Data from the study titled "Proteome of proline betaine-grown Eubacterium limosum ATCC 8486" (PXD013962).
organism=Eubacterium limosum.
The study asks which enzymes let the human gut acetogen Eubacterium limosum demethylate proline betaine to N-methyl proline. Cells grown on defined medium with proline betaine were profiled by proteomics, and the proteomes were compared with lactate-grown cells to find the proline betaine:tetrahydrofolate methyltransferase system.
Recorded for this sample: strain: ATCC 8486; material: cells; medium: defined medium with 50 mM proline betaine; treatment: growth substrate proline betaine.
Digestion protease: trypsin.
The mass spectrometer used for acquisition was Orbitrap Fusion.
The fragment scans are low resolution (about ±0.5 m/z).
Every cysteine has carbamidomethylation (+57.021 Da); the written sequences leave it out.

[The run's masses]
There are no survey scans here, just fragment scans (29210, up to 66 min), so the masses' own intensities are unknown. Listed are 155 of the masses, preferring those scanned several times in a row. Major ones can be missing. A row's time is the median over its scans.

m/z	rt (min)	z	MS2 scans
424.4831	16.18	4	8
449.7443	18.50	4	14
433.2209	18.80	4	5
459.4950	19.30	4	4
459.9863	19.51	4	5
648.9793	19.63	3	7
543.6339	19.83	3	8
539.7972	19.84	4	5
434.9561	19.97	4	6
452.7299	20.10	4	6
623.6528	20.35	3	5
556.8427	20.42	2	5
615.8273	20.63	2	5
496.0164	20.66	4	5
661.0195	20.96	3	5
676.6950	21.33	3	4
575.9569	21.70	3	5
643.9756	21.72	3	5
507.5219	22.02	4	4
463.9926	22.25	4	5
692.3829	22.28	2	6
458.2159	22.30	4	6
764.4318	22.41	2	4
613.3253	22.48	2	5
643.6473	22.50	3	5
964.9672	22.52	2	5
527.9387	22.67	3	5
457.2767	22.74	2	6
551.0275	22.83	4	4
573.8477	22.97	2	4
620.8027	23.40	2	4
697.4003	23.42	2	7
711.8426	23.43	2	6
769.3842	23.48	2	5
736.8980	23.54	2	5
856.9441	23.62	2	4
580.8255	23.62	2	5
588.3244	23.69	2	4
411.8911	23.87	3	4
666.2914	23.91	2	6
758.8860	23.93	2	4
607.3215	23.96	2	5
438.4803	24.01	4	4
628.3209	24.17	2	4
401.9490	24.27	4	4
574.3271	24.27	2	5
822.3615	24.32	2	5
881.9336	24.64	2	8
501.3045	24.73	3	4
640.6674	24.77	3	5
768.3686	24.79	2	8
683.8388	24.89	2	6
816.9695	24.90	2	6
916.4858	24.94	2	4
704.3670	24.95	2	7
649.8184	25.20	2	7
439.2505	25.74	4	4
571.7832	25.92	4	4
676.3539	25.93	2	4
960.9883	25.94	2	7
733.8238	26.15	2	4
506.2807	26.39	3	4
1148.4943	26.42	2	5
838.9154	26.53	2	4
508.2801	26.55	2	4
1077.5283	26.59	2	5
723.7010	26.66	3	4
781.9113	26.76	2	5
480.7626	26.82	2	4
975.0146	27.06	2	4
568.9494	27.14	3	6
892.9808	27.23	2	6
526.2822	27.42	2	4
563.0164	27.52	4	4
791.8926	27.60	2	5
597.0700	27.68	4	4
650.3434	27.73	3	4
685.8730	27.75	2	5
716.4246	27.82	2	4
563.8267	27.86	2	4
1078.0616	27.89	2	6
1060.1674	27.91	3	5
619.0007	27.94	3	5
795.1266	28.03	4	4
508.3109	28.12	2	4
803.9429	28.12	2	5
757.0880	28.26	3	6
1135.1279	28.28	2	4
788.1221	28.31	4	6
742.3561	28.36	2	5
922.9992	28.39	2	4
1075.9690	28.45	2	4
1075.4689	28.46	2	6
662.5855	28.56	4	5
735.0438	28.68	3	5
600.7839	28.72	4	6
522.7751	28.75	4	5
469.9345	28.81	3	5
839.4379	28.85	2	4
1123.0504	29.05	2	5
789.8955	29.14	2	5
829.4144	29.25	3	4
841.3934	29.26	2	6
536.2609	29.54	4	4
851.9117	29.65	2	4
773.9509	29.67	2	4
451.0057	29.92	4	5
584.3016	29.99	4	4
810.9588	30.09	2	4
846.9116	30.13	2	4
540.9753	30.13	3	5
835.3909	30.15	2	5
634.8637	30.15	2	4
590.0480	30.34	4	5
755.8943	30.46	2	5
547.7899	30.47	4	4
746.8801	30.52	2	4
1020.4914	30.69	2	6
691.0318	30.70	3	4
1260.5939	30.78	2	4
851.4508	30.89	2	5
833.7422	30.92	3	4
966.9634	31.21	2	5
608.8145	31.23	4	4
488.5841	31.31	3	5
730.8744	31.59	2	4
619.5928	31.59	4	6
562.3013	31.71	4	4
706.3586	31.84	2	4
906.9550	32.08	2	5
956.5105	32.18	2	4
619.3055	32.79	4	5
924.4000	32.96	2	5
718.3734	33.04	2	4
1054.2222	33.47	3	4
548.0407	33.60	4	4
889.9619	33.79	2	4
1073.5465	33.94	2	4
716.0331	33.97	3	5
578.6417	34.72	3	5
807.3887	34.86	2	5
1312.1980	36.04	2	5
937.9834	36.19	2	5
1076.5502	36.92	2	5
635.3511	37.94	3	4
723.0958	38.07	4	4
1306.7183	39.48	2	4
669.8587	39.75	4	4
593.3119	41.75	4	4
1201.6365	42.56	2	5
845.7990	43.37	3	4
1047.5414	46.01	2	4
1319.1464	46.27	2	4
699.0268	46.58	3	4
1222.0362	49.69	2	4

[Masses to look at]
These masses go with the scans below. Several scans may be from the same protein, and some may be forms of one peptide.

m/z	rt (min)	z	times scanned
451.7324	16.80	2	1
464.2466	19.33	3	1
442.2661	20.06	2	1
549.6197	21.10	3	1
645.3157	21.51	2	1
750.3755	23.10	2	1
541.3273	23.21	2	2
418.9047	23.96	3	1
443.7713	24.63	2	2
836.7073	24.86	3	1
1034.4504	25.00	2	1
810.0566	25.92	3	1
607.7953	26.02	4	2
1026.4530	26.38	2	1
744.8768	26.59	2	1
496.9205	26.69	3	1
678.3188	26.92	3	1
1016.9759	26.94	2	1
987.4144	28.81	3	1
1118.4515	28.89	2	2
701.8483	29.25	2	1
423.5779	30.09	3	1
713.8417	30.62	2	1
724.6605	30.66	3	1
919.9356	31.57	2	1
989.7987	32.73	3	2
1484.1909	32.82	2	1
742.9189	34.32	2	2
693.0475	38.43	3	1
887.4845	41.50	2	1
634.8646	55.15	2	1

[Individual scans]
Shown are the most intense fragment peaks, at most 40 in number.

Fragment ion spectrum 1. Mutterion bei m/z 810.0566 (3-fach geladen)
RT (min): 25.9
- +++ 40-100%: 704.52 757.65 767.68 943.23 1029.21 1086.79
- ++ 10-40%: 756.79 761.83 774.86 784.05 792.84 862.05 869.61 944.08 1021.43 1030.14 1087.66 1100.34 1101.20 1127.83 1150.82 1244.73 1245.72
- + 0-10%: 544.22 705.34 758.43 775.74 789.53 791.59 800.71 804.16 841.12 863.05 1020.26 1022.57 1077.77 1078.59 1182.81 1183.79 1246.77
Peptide: KKDGDFGASDLMNYTRPEVER
Estimated confidence: high, 90%
Source protein: 3-isopropylmalate dehydrogenase (leuB, A0AAC9QY65)
Fragment assignments: 767.68 is y20+++, 1086.79 is y19++, 943.23 is y16++, 1029.21 is y18++, 704.52 is y11++, 869.61 is y15++, 1021.43 is b10, 1127.83 is b20++, 761.83 is y12++, 1150.82 is y20++, 841.12 is y14++, 544.22 is b5, 804.16 is precursor-H2O+++, 1022.57 is b10 iso1

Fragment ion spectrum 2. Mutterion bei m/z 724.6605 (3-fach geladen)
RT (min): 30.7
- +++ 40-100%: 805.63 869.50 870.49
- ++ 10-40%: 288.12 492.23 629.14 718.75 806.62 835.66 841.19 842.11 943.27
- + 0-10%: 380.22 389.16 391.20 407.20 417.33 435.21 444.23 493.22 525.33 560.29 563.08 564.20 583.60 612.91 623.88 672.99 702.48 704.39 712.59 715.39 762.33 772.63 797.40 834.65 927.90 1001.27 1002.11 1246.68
Relative to scan 1, the neutral mass is about 256.19 Da lighter. The peaks in common include that scan's y11++, y14++, y15++ and y16++. Shifted by that mass: that scan's b5 to 288.12 (b3 here).
Peptide: DGDFGASDLMNYTRPEVER
Estimated confidence: very high, 99%
Source protein: 3-isopropylmalate dehydrogenase (leuB, A0AAC9QY65)
Fragment assignments: 869.50 is y15++, 805.63 is y13++, 841.19 is y14++, 943.27 is y16++, 629.14 is y16+++, 718.75 is precursor-H2O+++, 288.12 is b3, 492.23 is b5, 563.08 is b6, 772.63 is b14++, 435.21 is b4, 564.20 is b6 iso1, 704.39 is y11++, 493.22 is b5 iso1, 407.20 is a4, 525.33 is y8++

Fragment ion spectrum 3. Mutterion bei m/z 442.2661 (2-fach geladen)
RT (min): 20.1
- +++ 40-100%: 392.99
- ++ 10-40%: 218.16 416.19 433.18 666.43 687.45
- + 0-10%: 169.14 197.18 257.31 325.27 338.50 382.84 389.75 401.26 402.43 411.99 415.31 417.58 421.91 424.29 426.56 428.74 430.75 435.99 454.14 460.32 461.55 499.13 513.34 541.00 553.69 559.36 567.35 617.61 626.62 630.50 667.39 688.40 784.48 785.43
Peptide: VPGAVIEAK
Estimated confidence: very high, 99%
Source protein: Sulfite reductase subunit C (asrC, A0AAC9QX12)
Fragment assignments: 392.99 is y8++, 433.18 is precursor-H2O++, 687.45 is y7, 666.43 is b7, 218.16 is y2, 688.40 is y7 iso1, 784.48 is y8, 559.36 is y5, 667.39 is b7 iso1, 785.43 is y8 iso1, 197.18 is b2, 325.27 is b4, 169.14 is a2, 630.50 is y6, 460.32 is y4, 424.29 is b5

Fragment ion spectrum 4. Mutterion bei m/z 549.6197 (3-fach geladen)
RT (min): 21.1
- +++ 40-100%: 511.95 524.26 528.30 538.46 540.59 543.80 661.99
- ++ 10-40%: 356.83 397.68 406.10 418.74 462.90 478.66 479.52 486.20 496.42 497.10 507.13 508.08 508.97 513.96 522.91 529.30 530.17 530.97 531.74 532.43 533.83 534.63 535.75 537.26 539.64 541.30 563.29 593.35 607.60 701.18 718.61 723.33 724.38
Peptide: NPLHIHVICGGSGASK
Estimated confidence: very high, 99%
Source protein: ABC transporter ATP-binding protein (PTZ04_11805, A0ABT5UPT3)
Fragment assignments: 543.80 is precursor-H2O+++, 661.99 is y13++, 511.95 is y15+++, 723.33 is y8, 537.26 is y11++, 462.90 is b8++, 563.29 is y7, 724.38 is y8 iso1, 718.61 is y14++, 418.74 is y9++, 593.35 is y12++

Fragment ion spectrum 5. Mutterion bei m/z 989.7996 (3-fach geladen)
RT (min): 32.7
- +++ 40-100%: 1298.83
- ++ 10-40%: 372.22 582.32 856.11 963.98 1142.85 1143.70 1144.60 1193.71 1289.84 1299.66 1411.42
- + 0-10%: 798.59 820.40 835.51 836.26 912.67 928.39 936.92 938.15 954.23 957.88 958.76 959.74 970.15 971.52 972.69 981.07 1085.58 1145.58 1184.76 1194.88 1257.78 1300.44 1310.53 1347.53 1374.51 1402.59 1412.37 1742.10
Peptide: YNHTFDYTEVLAGGAAIDACDTPLPQK
Estimated confidence: very high, 99%
Source protein: 3-isopropylmalate dehydrogenase (leuB, A0AAC9QY65)
Fragment assignments: 1298.83 is b24++, 1289.84 is b24-H2O++, 1411.42 is b26++, 372.22 is y3, 1193.71 is b22++, 1142.85 is b21++, 1144.60 is y10, 856.11 is b16++, 963.98 is y19++, 582.32 is y5, 912.67 is b17++, 958.76 is y8, 1085.58 is b20++, 1257.78 is y11, 1145.58 is y10 iso1, 970.15 is b18++, 1184.76 is b22-H2O++, 1347.53 is b25++, 959.74 is y8 iso1, 798.59 is y7, 820.40 is b15++

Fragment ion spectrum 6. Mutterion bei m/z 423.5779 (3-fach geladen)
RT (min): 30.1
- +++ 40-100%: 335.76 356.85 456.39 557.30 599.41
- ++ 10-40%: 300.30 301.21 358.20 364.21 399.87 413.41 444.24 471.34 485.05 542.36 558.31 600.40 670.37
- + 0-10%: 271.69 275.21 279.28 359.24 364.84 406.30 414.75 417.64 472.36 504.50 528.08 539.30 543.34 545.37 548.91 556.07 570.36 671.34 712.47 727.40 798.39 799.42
Peptide: ASDAVLLGALGGPK
Estimated confidence: very high, 99%
Source protein: 3-isopropylmalate dehydrogenase (leuB, A0AAC9QY65)
Fragment assignments: 599.41 is y7 or y13++, 335.76 is b7++, 557.30 is b6, 356.85 is y8++, 456.39 is b10++, 300.30 is y7++, 358.20 is y4, 399.87 is b9++, 471.34 is y5, 485.05 is b11++, 558.31 is b6 iso1, 542.36 is y6, 364.21 is b8++, 413.41 is y9++, 301.21 is y3, 444.24 is b5, 670.37 is b7, 798.39 is b9, 712.47 is y8, 556.07 is y12++, 539.30 is b6-H2O, 727.40 is b8, 671.34 is b7 iso1, 359.24 is y4 iso1, 799.42 is b9 iso1, 472.36 is y5 iso1, 543.34 is y6 iso1, 271.69 is y6++

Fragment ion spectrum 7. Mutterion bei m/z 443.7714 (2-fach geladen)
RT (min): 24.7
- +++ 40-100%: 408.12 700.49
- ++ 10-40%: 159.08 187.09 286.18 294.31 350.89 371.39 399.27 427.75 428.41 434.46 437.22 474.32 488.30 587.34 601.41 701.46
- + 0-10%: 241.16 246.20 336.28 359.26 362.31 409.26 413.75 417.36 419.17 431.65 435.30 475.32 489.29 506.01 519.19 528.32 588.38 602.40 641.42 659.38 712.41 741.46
Peptide: SVVLEIAR
Estimated confidence: very high, 99%
Source protein: 3-isopropylmalate dehydrogenase (leuB, A0AAC9QY65)
Fragment assignments: 700.49 is y6, 601.41 is y5, 701.46 is y6 iso1, 187.09 is b2, 159.08 is a2, 350.89 is y6++, 488.30 is y4, 286.18 is b3, 399.27 is b4, 602.40 is y5 iso1, 359.26 is y3, 528.32 is b5, 246.20 is y2, 489.29 is y4 iso1, 641.42 is b6, 712.41 is b7

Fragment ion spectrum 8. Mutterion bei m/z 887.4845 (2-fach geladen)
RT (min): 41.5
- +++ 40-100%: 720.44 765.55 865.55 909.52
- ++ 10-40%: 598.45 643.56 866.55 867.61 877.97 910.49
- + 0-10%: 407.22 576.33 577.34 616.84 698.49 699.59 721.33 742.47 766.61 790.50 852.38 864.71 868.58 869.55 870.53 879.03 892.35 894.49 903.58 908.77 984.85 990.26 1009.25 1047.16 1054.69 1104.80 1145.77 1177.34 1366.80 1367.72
Peptide: unassigned

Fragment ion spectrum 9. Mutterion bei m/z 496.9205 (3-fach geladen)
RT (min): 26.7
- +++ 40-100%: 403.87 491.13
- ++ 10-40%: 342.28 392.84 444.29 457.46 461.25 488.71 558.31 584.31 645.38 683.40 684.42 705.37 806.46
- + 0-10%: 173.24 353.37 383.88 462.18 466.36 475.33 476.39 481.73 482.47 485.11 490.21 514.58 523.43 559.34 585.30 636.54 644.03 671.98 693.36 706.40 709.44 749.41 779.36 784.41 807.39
Peptide: HIFEGVTFNPEAK
Estimated confidence: very high, 99%
Source protein: Sulfite reductase subunit C (asrC, A0AAC9QX12)
Fragment assignments: 491.13 is precursor-H2O+++, 403.87 is y7++, 392.84 is b7++, 683.40 is b6, 457.46 is b8-H2O++, 806.46 is y7, 584.31 is b5, 705.37 is y6, 558.31 is y5, 684.42 is b6 iso1, 444.29 is y4, 342.28 is b6++, 523.43 is b9++, 481.73 is y9++, 353.37 is y6++, 671.98 is b12++, 807.39 is y7 iso1, 706.40 is y6 iso1, 784.41 is b7, 636.54 is b11++, 466.36 is b8++, 585.30 is b5 iso1, 559.34 is y5 iso1, 383.88 is b7-H2O++

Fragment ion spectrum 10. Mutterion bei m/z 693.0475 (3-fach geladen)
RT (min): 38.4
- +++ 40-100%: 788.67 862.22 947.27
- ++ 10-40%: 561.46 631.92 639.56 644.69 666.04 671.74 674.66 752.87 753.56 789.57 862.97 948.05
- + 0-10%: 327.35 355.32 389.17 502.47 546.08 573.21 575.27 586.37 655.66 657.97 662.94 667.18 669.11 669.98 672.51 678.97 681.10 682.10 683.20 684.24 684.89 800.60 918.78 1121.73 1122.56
Peptide: ALGLFANLRPAM[+15.9949]LFEELR
Estimated confidence: high, 90%
Source protein: 3-isopropylmalate dehydrogenase (leuB, A0AAC9QY65)
Fragment assignments: 862.22 is y14++, 947.27 is y16++, 788.67 is y13++, 639.56 is y10++, 561.46 is y9++, 752.87 is y12++, 631.92 is y16+++, 1121.73 is y9, 502.47 is b5, 355.32 is b4, 918.78 is y15++, 327.35 is a4, 684.24 is b13-H2O++, 800.60 is b8, 575.27 is y14+++, 1122.56 is y9 iso1

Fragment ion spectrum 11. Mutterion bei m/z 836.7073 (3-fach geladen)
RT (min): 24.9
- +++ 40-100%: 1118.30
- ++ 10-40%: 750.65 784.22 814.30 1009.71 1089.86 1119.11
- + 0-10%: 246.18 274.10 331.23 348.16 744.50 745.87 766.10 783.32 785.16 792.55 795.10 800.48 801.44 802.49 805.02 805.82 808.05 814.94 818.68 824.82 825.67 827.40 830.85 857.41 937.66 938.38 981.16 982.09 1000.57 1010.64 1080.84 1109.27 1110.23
Peptide: CIGCGSCVDACQSHATGVLTLNK
Estimated confidence: high, 90%
Source protein: Sulfite reductase subunit C (asrC, A0AAC9QX12)
Fragment assignments: 1118.30 is y21++, 1009.71 is y19++, 750.65 is y14++, 1089.86 is y20++, 808.05 is y15++, 937.66 is y17++, 981.16 is y18++, 274.10 is b2, 744.50 is y7, 331.23 is b3

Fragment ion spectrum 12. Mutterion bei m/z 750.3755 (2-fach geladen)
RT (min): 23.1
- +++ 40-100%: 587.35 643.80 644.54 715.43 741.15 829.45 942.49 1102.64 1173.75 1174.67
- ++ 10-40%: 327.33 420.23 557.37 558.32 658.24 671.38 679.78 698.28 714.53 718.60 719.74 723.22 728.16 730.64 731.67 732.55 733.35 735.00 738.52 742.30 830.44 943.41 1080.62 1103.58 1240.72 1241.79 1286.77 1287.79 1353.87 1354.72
Peptide: NVIACIGNTHCIK
Estimated confidence: very high, 99%
Source protein: Sulfite reductase subunit C (asrC, A0AAC9QX12)
Fragment assignments: 829.45 is y7, 1173.75 is y10, 643.80 is y11++, 942.49 is y8, 1102.64 is y9, 741.15 is precursor-H2O++, 1174.67 is y10 iso1, 587.35 is y10++, 1286.77 is y11, 830.44 is y7 iso1, 327.33 is b3, 557.37 is y4, 558.32 is b5, 1287.79 is y11 iso1, 1103.58 is y9 iso1, 671.38 is b6, 420.23 is y3, 1080.62 is b10, 1240.72 is b11, 943.41 is y8 iso1, 1241.79 is b11 iso1

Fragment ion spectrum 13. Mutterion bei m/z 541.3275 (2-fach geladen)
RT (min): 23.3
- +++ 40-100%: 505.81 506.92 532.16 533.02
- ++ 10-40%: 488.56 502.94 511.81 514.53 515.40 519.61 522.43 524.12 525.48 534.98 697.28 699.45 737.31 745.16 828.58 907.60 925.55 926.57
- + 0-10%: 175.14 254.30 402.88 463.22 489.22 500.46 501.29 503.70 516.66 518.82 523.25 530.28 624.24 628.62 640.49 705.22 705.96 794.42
Peptide: RPEAGLLGIR
Estimated confidence: very high, 99%
Source protein: 3-isopropylmalate dehydrogenase (leuB, A0AAC9QY65)
Fragment assignments: 532.16 is precursor-H2O++, 925.55 is y9, 699.45 is y7, 907.60 is b9, 926.57 is y9 iso1, 828.58 is y8, 737.31 is b7, 463.22 is y9++, 254.30 is b2, 624.24 is b6, 628.62 is y6, 175.14 is y1, 794.42 is b8

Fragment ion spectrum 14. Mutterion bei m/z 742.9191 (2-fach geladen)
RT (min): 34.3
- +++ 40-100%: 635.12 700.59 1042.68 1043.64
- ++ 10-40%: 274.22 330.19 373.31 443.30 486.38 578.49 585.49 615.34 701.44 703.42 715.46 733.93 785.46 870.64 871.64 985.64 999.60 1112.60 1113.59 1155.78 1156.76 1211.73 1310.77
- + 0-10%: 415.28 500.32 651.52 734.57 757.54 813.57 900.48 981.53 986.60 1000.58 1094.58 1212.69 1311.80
Peptide: SEIIGDGLDVLVVR
Estimated confidence: very high, 99%
Source protein: 3-isopropylmalate dehydrogenase (leuB, A0AAC9QY65)
Fragment assignments: 1042.68 is y10, 635.12 is y12++, 700.59 is y6, 1043.64 is y10 iso1, 373.31 is y3, 1112.60 is b11, 1155.78 is y11, 486.38 is y4, 870.64 is y8, 330.19 is b3, 999.60 is b10, 985.64 is y9, 443.30 is b4, 785.46 is b8, 1211.73 is b12, 578.49 is y11++, 733.93 is precursor-H2O++, 615.34 is b6, 1156.76 is y11 iso1, 274.22 is y2, 1113.59 is b11 iso1, 701.44 is y6 iso1, 1310.77 is b13, 871.64 is y8 iso1, 585.49 is y5, 1212.69 is b12 iso1, 986.60 is y9 iso1, 1000.58 is b10 iso1, 900.48 is b9, 1311.80 is b13 iso1, 813.57 is y7, 500.32 is b5, 1094.58 is b11-H2O, 415.28 is a4, 981.53 is b10-H2O

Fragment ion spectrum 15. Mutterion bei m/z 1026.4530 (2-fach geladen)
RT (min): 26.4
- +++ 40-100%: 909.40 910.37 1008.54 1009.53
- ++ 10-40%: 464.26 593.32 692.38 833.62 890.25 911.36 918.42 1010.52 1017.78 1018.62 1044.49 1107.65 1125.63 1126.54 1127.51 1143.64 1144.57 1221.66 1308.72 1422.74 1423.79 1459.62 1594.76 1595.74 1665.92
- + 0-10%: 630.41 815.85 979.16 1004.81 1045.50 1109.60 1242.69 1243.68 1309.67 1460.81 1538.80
Peptide: TGDIAGDNSNVVGCVEMGEK
Estimated confidence: very high, 99%
Source protein: 3-isopropylmalate dehydrogenase (leuB, A0AAC9QY65)
Fragment assignments: 909.40 is y8, 1008.54 is y9, 910.37 is y8 iso1, 1009.53 is y9 iso1, 1143.64 is b12, 1594.76 is y15, 1595.74 is y15 iso1, 1144.57 is b12 iso1, 1126.54 is b12-NH3, 1422.74 is y13, 593.32 is y5, 1308.72 is y12, 1044.49 is b11, 1017.78 is precursor-H2O++, 833.62 is y16++, 1221.66 is y11, 1423.79 is y13 iso1, 1107.65 is y10, 1125.63 is b12-H2O, 1127.51 is b12-NH3 iso1, 1665.92 is y16, 464.26 is y4, 890.25 is y17++, 692.38 is y6, 1459.62 is b15, 1309.67 is y12 iso1, 630.41 is b7, 1460.81 is b15 iso1, 1045.50 is b11 iso1

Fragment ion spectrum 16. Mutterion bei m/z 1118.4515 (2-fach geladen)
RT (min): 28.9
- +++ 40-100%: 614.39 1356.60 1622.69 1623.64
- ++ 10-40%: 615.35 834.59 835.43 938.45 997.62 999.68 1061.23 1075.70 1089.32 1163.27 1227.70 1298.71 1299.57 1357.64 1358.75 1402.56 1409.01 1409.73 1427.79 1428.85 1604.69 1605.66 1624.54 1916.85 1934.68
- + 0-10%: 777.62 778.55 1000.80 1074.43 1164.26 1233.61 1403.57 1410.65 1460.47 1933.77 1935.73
Peptide: ICDCEMEADDYGYPTIGAR
Estimated confidence: high, 90%
Source protein: Sulfite reductase subunit C (asrC, A0AAC9QX12)
Fragment assignments: 614.39 is y6, 1622.69 is b13, 1623.64 is b13 iso1, 615.35 is y6 iso1, 1409.73 is y13-H2O, 835.43 is y15-H2O++, 1227.70 is y11, 1604.69 is b13-H2O, 834.59 is y8, 1402.56 is b11, 997.62 is y9, 1298.71 is y12, 1427.79 is y13, 1934.68 is b16 iso1, 1428.85 is y13 iso1, 1299.57 is y12 iso1, 938.45 is b7, 1605.66 is b13-H2O iso1, 1403.57 is b11 iso1, 1410.65 is y13-H2O iso1, 1933.77 is b16, 777.62 is y7

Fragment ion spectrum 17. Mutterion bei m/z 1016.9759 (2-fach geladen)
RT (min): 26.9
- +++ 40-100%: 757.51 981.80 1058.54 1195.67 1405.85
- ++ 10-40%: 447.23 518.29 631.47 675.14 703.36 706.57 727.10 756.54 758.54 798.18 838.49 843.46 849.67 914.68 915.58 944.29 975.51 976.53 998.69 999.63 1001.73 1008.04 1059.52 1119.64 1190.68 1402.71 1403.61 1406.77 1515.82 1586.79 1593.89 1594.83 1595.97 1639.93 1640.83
Peptide: FGMYEPIHGSAPDIAGQDK
Estimated confidence: very high, 99%
Source protein: 3-isopropylmalate dehydrogenase (leuB, A0AAC9QY65)
Fragment assignments: 1405.85 is y14, 1058.54 is y11, 1195.67 is y12, 1406.77 is y14 iso1, 975.51 is b8, 1190.68 is b11, 631.47 is y6, 1402.71 is b13, 843.46 is y8, 1008.04 is precursor-H2O++, 1586.79 is b15, 914.68 is y9, 1515.82 is b14, 518.29 is y5, 976.53 is b8 iso1, 703.36 is y14++, 1059.52 is y11 iso1, 915.58 is y9 iso1, 849.67 is y16++, 838.49 is b7, 1119.64 is b10, 1403.61 is b13 iso1, 447.23 is y4, 1001.73 is y10

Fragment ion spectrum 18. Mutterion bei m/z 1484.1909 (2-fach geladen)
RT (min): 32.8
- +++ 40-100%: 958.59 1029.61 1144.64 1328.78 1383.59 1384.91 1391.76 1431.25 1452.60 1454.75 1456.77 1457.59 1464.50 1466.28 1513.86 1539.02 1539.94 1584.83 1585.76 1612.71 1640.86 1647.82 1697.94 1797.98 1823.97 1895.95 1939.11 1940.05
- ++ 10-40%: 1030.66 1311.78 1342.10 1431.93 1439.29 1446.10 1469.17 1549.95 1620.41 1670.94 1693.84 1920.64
Peptide: YNHTFDYTEVLAGGAAIDACDTPLPQK
Estimated confidence: high, 90%
Source protein: 3-isopropylmalate dehydrogenase (leuB, A0AAC9QY65)
Fragment assignments: 1144.64 is y10, 1383.59 is b11, 1513.86 is y15, 1454.75 is b12, 1029.61 is y9, 958.59 is y8, 1939.11 is b18, 1697.94 is y17, 1328.78 is y12, 1456.77 is y14, 1457.59 is y14 iso1, 1584.83 is y16, 1823.97 is b17, 1940.05 is b18 iso1, 1030.66 is y9 iso1

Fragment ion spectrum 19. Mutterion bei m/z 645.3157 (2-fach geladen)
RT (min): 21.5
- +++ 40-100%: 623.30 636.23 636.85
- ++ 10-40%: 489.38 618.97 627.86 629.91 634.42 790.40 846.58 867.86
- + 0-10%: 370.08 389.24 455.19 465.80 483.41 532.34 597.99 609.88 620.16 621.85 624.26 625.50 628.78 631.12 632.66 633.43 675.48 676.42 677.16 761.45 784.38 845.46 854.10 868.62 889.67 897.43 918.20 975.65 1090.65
Peptide: none found

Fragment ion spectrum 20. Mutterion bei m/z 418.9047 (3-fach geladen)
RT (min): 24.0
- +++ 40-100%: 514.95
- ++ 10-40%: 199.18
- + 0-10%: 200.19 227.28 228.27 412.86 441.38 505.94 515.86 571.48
Peptide: LIFPSHYHIK
Estimated confidence: high, 90%
Source protein: Sulfite reductase subunit C (asrC, A0AAC9QX12)
Fragment assignments: 514.95 is y8++, 199.18 is a2 or y3++, 227.28 is b2, 571.48 is y9++, 441.38 is y7++, 505.94 is y8-H2O++

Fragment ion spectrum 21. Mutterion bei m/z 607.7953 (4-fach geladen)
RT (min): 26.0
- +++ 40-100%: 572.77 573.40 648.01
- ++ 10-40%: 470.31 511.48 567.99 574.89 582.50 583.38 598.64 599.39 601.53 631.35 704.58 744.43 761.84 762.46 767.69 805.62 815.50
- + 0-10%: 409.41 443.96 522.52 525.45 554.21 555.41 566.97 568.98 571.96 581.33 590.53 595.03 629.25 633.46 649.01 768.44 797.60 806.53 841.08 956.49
Same neutral mass as scan 1, in a different charge state and at about the same time. Shared peaks include that scan's y11++, y12++, y14++ and y20+++.
Peptide: KKDGDFGASDLMNYTRPEVER
Estimated confidence: very high, 99%
Source protein: 3-isopropylmalate dehydrogenase (leuB, A0AAC9QY65)
Fragment assignments: 648.01 is y10++, 582.50 is y9++, 805.62 is y13++, 704.58 is y11++, 761.84 is y12++, 567.99 is b11++, 511.48 is b10++, 767.69 is y20+++, 443.96 is y7++, 633.46 is b12++, 841.08 is y14++, 525.45 is y8++

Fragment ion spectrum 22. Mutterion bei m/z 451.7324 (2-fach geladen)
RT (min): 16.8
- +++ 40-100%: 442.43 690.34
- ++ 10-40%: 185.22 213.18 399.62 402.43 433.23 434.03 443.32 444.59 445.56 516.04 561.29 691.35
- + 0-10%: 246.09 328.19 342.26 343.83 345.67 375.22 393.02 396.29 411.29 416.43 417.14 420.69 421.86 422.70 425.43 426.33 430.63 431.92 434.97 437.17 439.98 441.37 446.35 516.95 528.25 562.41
Peptide: VLEGEEAR
Estimated confidence: very high, 99%
Source protein: ABC transporter ATP-binding protein (PTZ04_11805, A0ABT5UPT3)
Fragment assignments: 690.34 is y6, 442.43 is precursor-H2O++, 213.18 is b2, 691.35 is y6 iso1, 561.29 is y5, 185.22 is a2, 402.43 is y7++, 342.26 is b3, 345.67 is y6++, 562.41 is y5 iso1, 246.09 is y2, 528.25 is b5, 375.22 is y3

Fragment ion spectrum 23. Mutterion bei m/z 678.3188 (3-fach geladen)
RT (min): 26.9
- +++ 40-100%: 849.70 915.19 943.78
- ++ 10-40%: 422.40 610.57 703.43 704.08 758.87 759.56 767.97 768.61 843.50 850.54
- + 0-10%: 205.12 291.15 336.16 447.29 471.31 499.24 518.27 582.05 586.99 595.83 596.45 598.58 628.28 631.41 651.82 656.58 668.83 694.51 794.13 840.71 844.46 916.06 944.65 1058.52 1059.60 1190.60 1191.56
Same neutral mass as scan 17, at another charge and at about the same time. Recurring here: that scan's b11, y4, y5, y6, y8, y11, y14++ and y16++.
Peptide: FGMYEPIHGSAPDIAGQDK
Estimated confidence: very high, 99%
Source protein: 3-isopropylmalate dehydrogenase (leuB, A0AAC9QY65)
Fragment assignments: 849.70 is y16++, 915.19 is y17++, 943.78 is y18++ or b18++, 703.43 is y14++, 610.57 is y17+++, 767.97 is y15++, 422.40 is y8++, 843.50 is y8, 598.58 is y12++, 595.83 is b11++, 1190.60 is b11, 628.28 is b5, 336.16 is b3, 844.46 is y8 iso1, 471.31 is a4, 518.27 is y5, 1058.52 is y11, 631.41 is y6, 1191.56 is b11 iso1, 586.99 is b11-H2O++, 447.29 is y4, 694.51 is y14-H2O++, 794.13 is b15++, 205.12 is b2, 499.24 is b4, 1059.60 is y11 iso1

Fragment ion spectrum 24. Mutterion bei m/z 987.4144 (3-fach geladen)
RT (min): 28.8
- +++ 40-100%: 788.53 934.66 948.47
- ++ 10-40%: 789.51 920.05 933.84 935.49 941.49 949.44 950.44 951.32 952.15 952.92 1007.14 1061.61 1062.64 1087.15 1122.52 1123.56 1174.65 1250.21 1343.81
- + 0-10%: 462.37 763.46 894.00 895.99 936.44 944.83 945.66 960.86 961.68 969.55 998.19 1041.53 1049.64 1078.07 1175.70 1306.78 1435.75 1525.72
Peptide: IDKDACCCVGCGECTLICPTGAWTR
Estimated confidence: high, 90%
Source protein: Sulfite reductase subunit C (asrC, A0AAC9QX12)
Fragment assignments: 948.47 is y8, 788.53 is y7, 1061.61 is y9, 949.44 is y8 iso1, 1007.14 is b17++, 1087.15 is b18++, 1122.52 is b9, 1062.64 is y9 iso1, 920.05 is y16++, 1250.21 is b22++, 1174.65 is y10, 789.51 is y7 iso1, 941.49 is b16-H2O++, 1123.56 is b9 iso1, 1078.07 is b18-H2O++, 894.00 is b15++, 998.19 is b17-H2O++, 763.46 is b13++, 1525.72 is b13, 462.37 is y3, 1435.75 is y12, 1175.70 is y10 iso1, 969.55 is y17++, 1049.64 is y18++

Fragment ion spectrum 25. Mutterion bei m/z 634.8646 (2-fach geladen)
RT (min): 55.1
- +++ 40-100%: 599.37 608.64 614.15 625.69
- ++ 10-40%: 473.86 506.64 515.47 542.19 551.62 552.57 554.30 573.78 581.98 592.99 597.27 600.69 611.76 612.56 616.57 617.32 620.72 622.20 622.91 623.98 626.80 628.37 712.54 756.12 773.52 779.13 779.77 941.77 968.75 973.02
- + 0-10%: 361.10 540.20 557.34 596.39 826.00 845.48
The same neutral mass as scan 6, in a different charge state, but 25 min later. Recurring here: scan 6's b6, y6 and y8.
Peptide: ASDAVLLGALGGPK
Estimated confidence: high, 90%
Source protein: 3-isopropylmalate dehydrogenase (leuB, A0AAC9QY65)
Fragment assignments: 599.37 is y7, 625.69 is precursor-H2O++, 968.75 is b11, 712.54 is y8, 542.19 is y6, 557.34 is b6

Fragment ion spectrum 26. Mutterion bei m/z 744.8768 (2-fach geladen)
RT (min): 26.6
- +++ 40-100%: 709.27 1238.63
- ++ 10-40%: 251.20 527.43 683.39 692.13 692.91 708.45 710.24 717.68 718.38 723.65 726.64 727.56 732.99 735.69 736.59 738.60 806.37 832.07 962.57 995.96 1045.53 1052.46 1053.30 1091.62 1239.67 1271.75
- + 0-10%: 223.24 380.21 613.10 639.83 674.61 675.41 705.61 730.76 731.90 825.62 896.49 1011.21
Peptide: HIFEGVTFNPEAK
Estimated confidence: very high, 99%
Source protein: Sulfite reductase subunit C (asrC, A0AAC9QX12)
Fragment assignments: 1238.63 is y11, 1239.67 is y11 iso1, 962.57 is y9, 806.37 is y7, 1091.62 is y10, 683.39 is b6, 251.20 is b2, 1271.75 is b11, 1045.53 is b9, 527.43 is b4, 223.24 is a2, 380.21 is b3-H2O

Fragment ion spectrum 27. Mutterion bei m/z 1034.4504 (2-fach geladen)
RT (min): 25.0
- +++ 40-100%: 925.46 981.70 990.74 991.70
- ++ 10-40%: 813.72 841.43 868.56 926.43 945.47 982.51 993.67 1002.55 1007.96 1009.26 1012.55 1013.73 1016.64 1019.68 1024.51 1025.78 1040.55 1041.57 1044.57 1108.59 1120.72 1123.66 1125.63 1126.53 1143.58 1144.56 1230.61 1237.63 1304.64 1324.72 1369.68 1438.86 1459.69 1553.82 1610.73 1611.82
Compared with scan 15, this peptide measures about 15.99 Da heavier. Recurring here: that scan's b11, b12 and b15. Moved by the same mass: that scan's y8 to 925.46, y9 to 1024.51, y10 to 1123.66, y11 to 1237.63, y12 to 1324.72.
Peptide: TGDIAGDNSNVVGCVEM[+15.9949]GEK
Estimated confidence: very high, 99%
Source protein: 3-isopropylmalate dehydrogenase (leuB, A0AAC9QY65)
Fragment assignments: 925.46 is y8, 1024.51 is y9, 1143.58 is b12, 926.43 is y8 iso1, 1610.73 is y15, 1025.78 is precursor-H2O++, 1126.53 is b12-NH3, 1237.63 is y11, 1123.66 is y10, 1044.57 is b11, 1324.72 is y12, 1553.82 is y14, 841.43 is y16++, 945.47 is b10, 1125.63 is b12-H2O, 1611.82 is y15 iso1, 1144.56 is b12 iso1, 1459.69 is b15, 868.56 is y7

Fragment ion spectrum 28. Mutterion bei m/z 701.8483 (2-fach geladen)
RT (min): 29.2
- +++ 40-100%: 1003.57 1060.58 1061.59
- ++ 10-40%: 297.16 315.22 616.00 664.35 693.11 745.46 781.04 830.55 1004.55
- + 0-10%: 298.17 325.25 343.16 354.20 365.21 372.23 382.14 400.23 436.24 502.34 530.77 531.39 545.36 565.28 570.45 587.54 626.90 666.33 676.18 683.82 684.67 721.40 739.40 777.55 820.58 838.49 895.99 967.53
Peptide: GDGIGPEIVEASMK
Estimated confidence: very high, 99%
Source protein: 3-isopropylmalate dehydrogenase (leuB, A0AAC9QY65)
Fragment assignments: 1060.58 is y10, 1003.57 is y9, 1061.59 is y10 iso1, 693.11 is precursor-H2O++, 616.00 is y12++, 1004.55 is y9 iso1, 664.35 is y6, 315.22 is a4, 587.54 is y11++, 343.16 is b4, 565.28 is y5, 400.23 is b5, 530.77 is y10++, 372.23 is a5, 502.34 is y9++, 436.24 is y4, 777.55 is y7, 365.21 is y3, 967.53 is b10, 325.25 is b4-H2O, 382.14 is b5-H2O, 820.58 is b9-H2O, 739.40 is b8, 838.49 is b9, 721.40 is b8-H2O

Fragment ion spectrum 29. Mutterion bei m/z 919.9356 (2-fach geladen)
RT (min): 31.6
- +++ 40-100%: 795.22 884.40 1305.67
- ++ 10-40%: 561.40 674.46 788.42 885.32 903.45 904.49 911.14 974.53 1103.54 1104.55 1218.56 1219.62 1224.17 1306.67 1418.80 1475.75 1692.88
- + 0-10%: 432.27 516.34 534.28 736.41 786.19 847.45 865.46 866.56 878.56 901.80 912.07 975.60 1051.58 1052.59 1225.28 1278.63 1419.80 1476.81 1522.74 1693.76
Peptide: YSLGLSDEADNIEDAVK
Estimated confidence: very high, 99%
Source protein: 3-isopropylmalate dehydrogenase (leuB, A0AAC9QY65)
Fragment assignments: 1305.67 is y12, 795.22 is y15++, 1306.67 is y12 iso1, 1218.56 is y11, 974.53 is y9, 903.45 is y8, 911.14 is precursor-H2O++, 1475.75 is y14, 1103.54 is y10, 788.42 is y7, 561.40 is y5, 1692.88 is b16, 1219.62 is y11 iso1, 1418.80 is y13, 1104.55 is y10 iso1, 904.49 is y8 iso1, 674.46 is y6, 1051.58 is b10, 975.60 is y9 iso1, 432.27 is y4, 1278.63 is b12, 786.19 is y15-H2O++, 1476.81 is y14 iso1, 736.41 is b7, 847.45 is b8-H2O, 1693.76 is b16 iso1, 1522.74 is b14, 1052.59 is b10 iso1, 534.28 is b5, 865.46 is b8, 1419.80 is y13 iso1, 516.34 is b5-H2O

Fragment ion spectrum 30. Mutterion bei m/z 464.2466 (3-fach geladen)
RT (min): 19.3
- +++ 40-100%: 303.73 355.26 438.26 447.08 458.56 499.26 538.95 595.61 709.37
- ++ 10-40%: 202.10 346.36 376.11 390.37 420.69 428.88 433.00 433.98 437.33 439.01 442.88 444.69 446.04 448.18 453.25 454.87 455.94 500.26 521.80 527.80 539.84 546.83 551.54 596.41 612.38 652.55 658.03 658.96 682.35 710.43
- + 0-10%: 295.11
Peptide: SNIHVMPLSQHK
Estimated confidence: very high, 99%
Source protein: Sulfite reductase subunit C (asrC, A0AAC9QX12)
Fragment assignments: 447.08 is b8++, 538.95 is y9++, 458.56 is precursor-H2O+++, 499.26 is y4, 595.61 is y10++, 355.26 is y6++, 709.37 is y6, 682.35 is b6, 390.37 is b7++, 612.38 is y5, 652.55 is y11++, 500.26 is y4 iso1, 202.10 is b2, 710.43 is y6 iso1, 420.69 is y7++

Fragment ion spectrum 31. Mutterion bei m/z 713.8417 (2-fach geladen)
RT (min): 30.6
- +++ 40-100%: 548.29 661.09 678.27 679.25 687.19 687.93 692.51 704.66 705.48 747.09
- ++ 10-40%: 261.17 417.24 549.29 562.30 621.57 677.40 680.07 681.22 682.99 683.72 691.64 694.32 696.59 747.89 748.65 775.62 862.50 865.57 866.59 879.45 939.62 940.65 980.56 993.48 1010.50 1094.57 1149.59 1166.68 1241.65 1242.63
Peptide: ANFNDFGIMGVNK
Estimated confidence: very high, 99%
Source protein: Sulfite reductase subunit C (asrC, A0AAC9QX12)
Fragment assignments: 678.27 is y12++, 548.29 is y5, 704.66 is precursor-H2O++, 621.57 is y11++, 865.57 is y8, 417.24 is y4, 1094.57 is y10, 261.17 is y2, 980.56 is y9, 862.50 is b8-NH3, 879.45 is b8, 1241.65 is y11, 1166.68 is b11, 562.30 is b5, 1010.50 is b9, 993.48 is b9-NH3, 1149.59 is b11-NH3, 1242.63 is y11 iso1, 549.29 is y5 iso1, 866.59 is y8 iso1

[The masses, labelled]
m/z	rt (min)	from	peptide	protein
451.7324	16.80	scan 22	VLEGEEAR	ABC transporter ATP-binding protein (A0ABT5UPT3)
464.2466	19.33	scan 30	SNIHVMPLSQHK	asrC
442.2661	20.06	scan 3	VPGAVIEAK	asrC
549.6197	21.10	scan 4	NPLHIHVICGGSGASK	ABC transporter ATP-binding protein (A0ABT5UPT3)
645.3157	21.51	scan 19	unlabelled	-
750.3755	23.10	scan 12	NVIACIGNTHCIK	asrC
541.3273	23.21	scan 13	RPEAGLLGIR	leuB
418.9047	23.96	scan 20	LIFPSHYHIK	asrC
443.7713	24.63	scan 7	SVVLEIAR	leuB
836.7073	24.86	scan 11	CIGCGSCVDACQSHATGVLTLNK	asrC
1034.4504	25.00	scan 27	TGDIAGDNSNVVGCVEM[+15.9949]GEK	leuB
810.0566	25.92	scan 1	KKDGDFGASDLMNYTRPEVER	leuB
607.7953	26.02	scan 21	KKDGDFGASDLMNYTRPEVER	leuB
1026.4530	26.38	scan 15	TGDIAGDNSNVVGCVEMGEK	leuB
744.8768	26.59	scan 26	HIFEGVTFNPEAK	asrC
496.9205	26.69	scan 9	HIFEGVTFNPEAK	asrC
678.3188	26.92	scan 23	FGMYEPIHGSAPDIAGQDK	leuB
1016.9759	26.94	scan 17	FGMYEPIHGSAPDIAGQDK	leuB
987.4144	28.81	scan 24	IDKDACCCVGCGECTLICPTGAWTR	asrC
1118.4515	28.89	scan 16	ICDCEMEADDYGYPTIGAR	asrC
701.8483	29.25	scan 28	GDGIGPEIVEASMK	leuB
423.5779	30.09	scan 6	ASDAVLLGALGGPK	leuB
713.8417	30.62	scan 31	ANFNDFGIMGVNK	asrC
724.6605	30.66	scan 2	DGDFGASDLMNYTRPEVER	leuB
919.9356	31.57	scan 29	YSLGLSDEADNIEDAVK	leuB
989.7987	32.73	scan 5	YNHTFDYTEVLAGGAAIDACDTPLPQK	leuB
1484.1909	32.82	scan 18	YNHTFDYTEVLAGGAAIDACDTPLPQK	leuB
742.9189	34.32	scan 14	SEIIGDGLDVLVVR	leuB
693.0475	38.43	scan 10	ALGLFANLRPAM[+15.9949]LFEELR	leuB
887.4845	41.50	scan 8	unlabelled	-
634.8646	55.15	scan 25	ASDAVLLGALGGPK	leuB

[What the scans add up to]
- Scans 1, 2, 5, 6, 7, 10, 13, 14, 15, 17, 18, 21, 23, 25, 27, 28 and 29: 12 peptides of 3-isopropylmalate dehydrogenase (leuB, A0AAC9QY65). These scans cover residues 10-23, 32-58, 65-78, 87-96, 98-115, 122-135, 147-167, 200-207, 270-288, 304-320 and 329-348 of its 353 residues.
- Scans 3, 9, 11, 12, 16, 20, 24, 26, 30 and 31: 9 peptides of Sulfite reductase subunit C (asrC, A0AAC9QX12). These scans cover residues 30-38, 91-122, 137-146, 159-171, 179-201, 205-229, 302-314 and 328-339 of its 347 residues.
- Scans 4 and 22: 2 peptides of ABC transporter ATP-binding protein (PTZ04_11805, A0ABT5UPT3). These scans cover residues 262-285 of its 416 residues.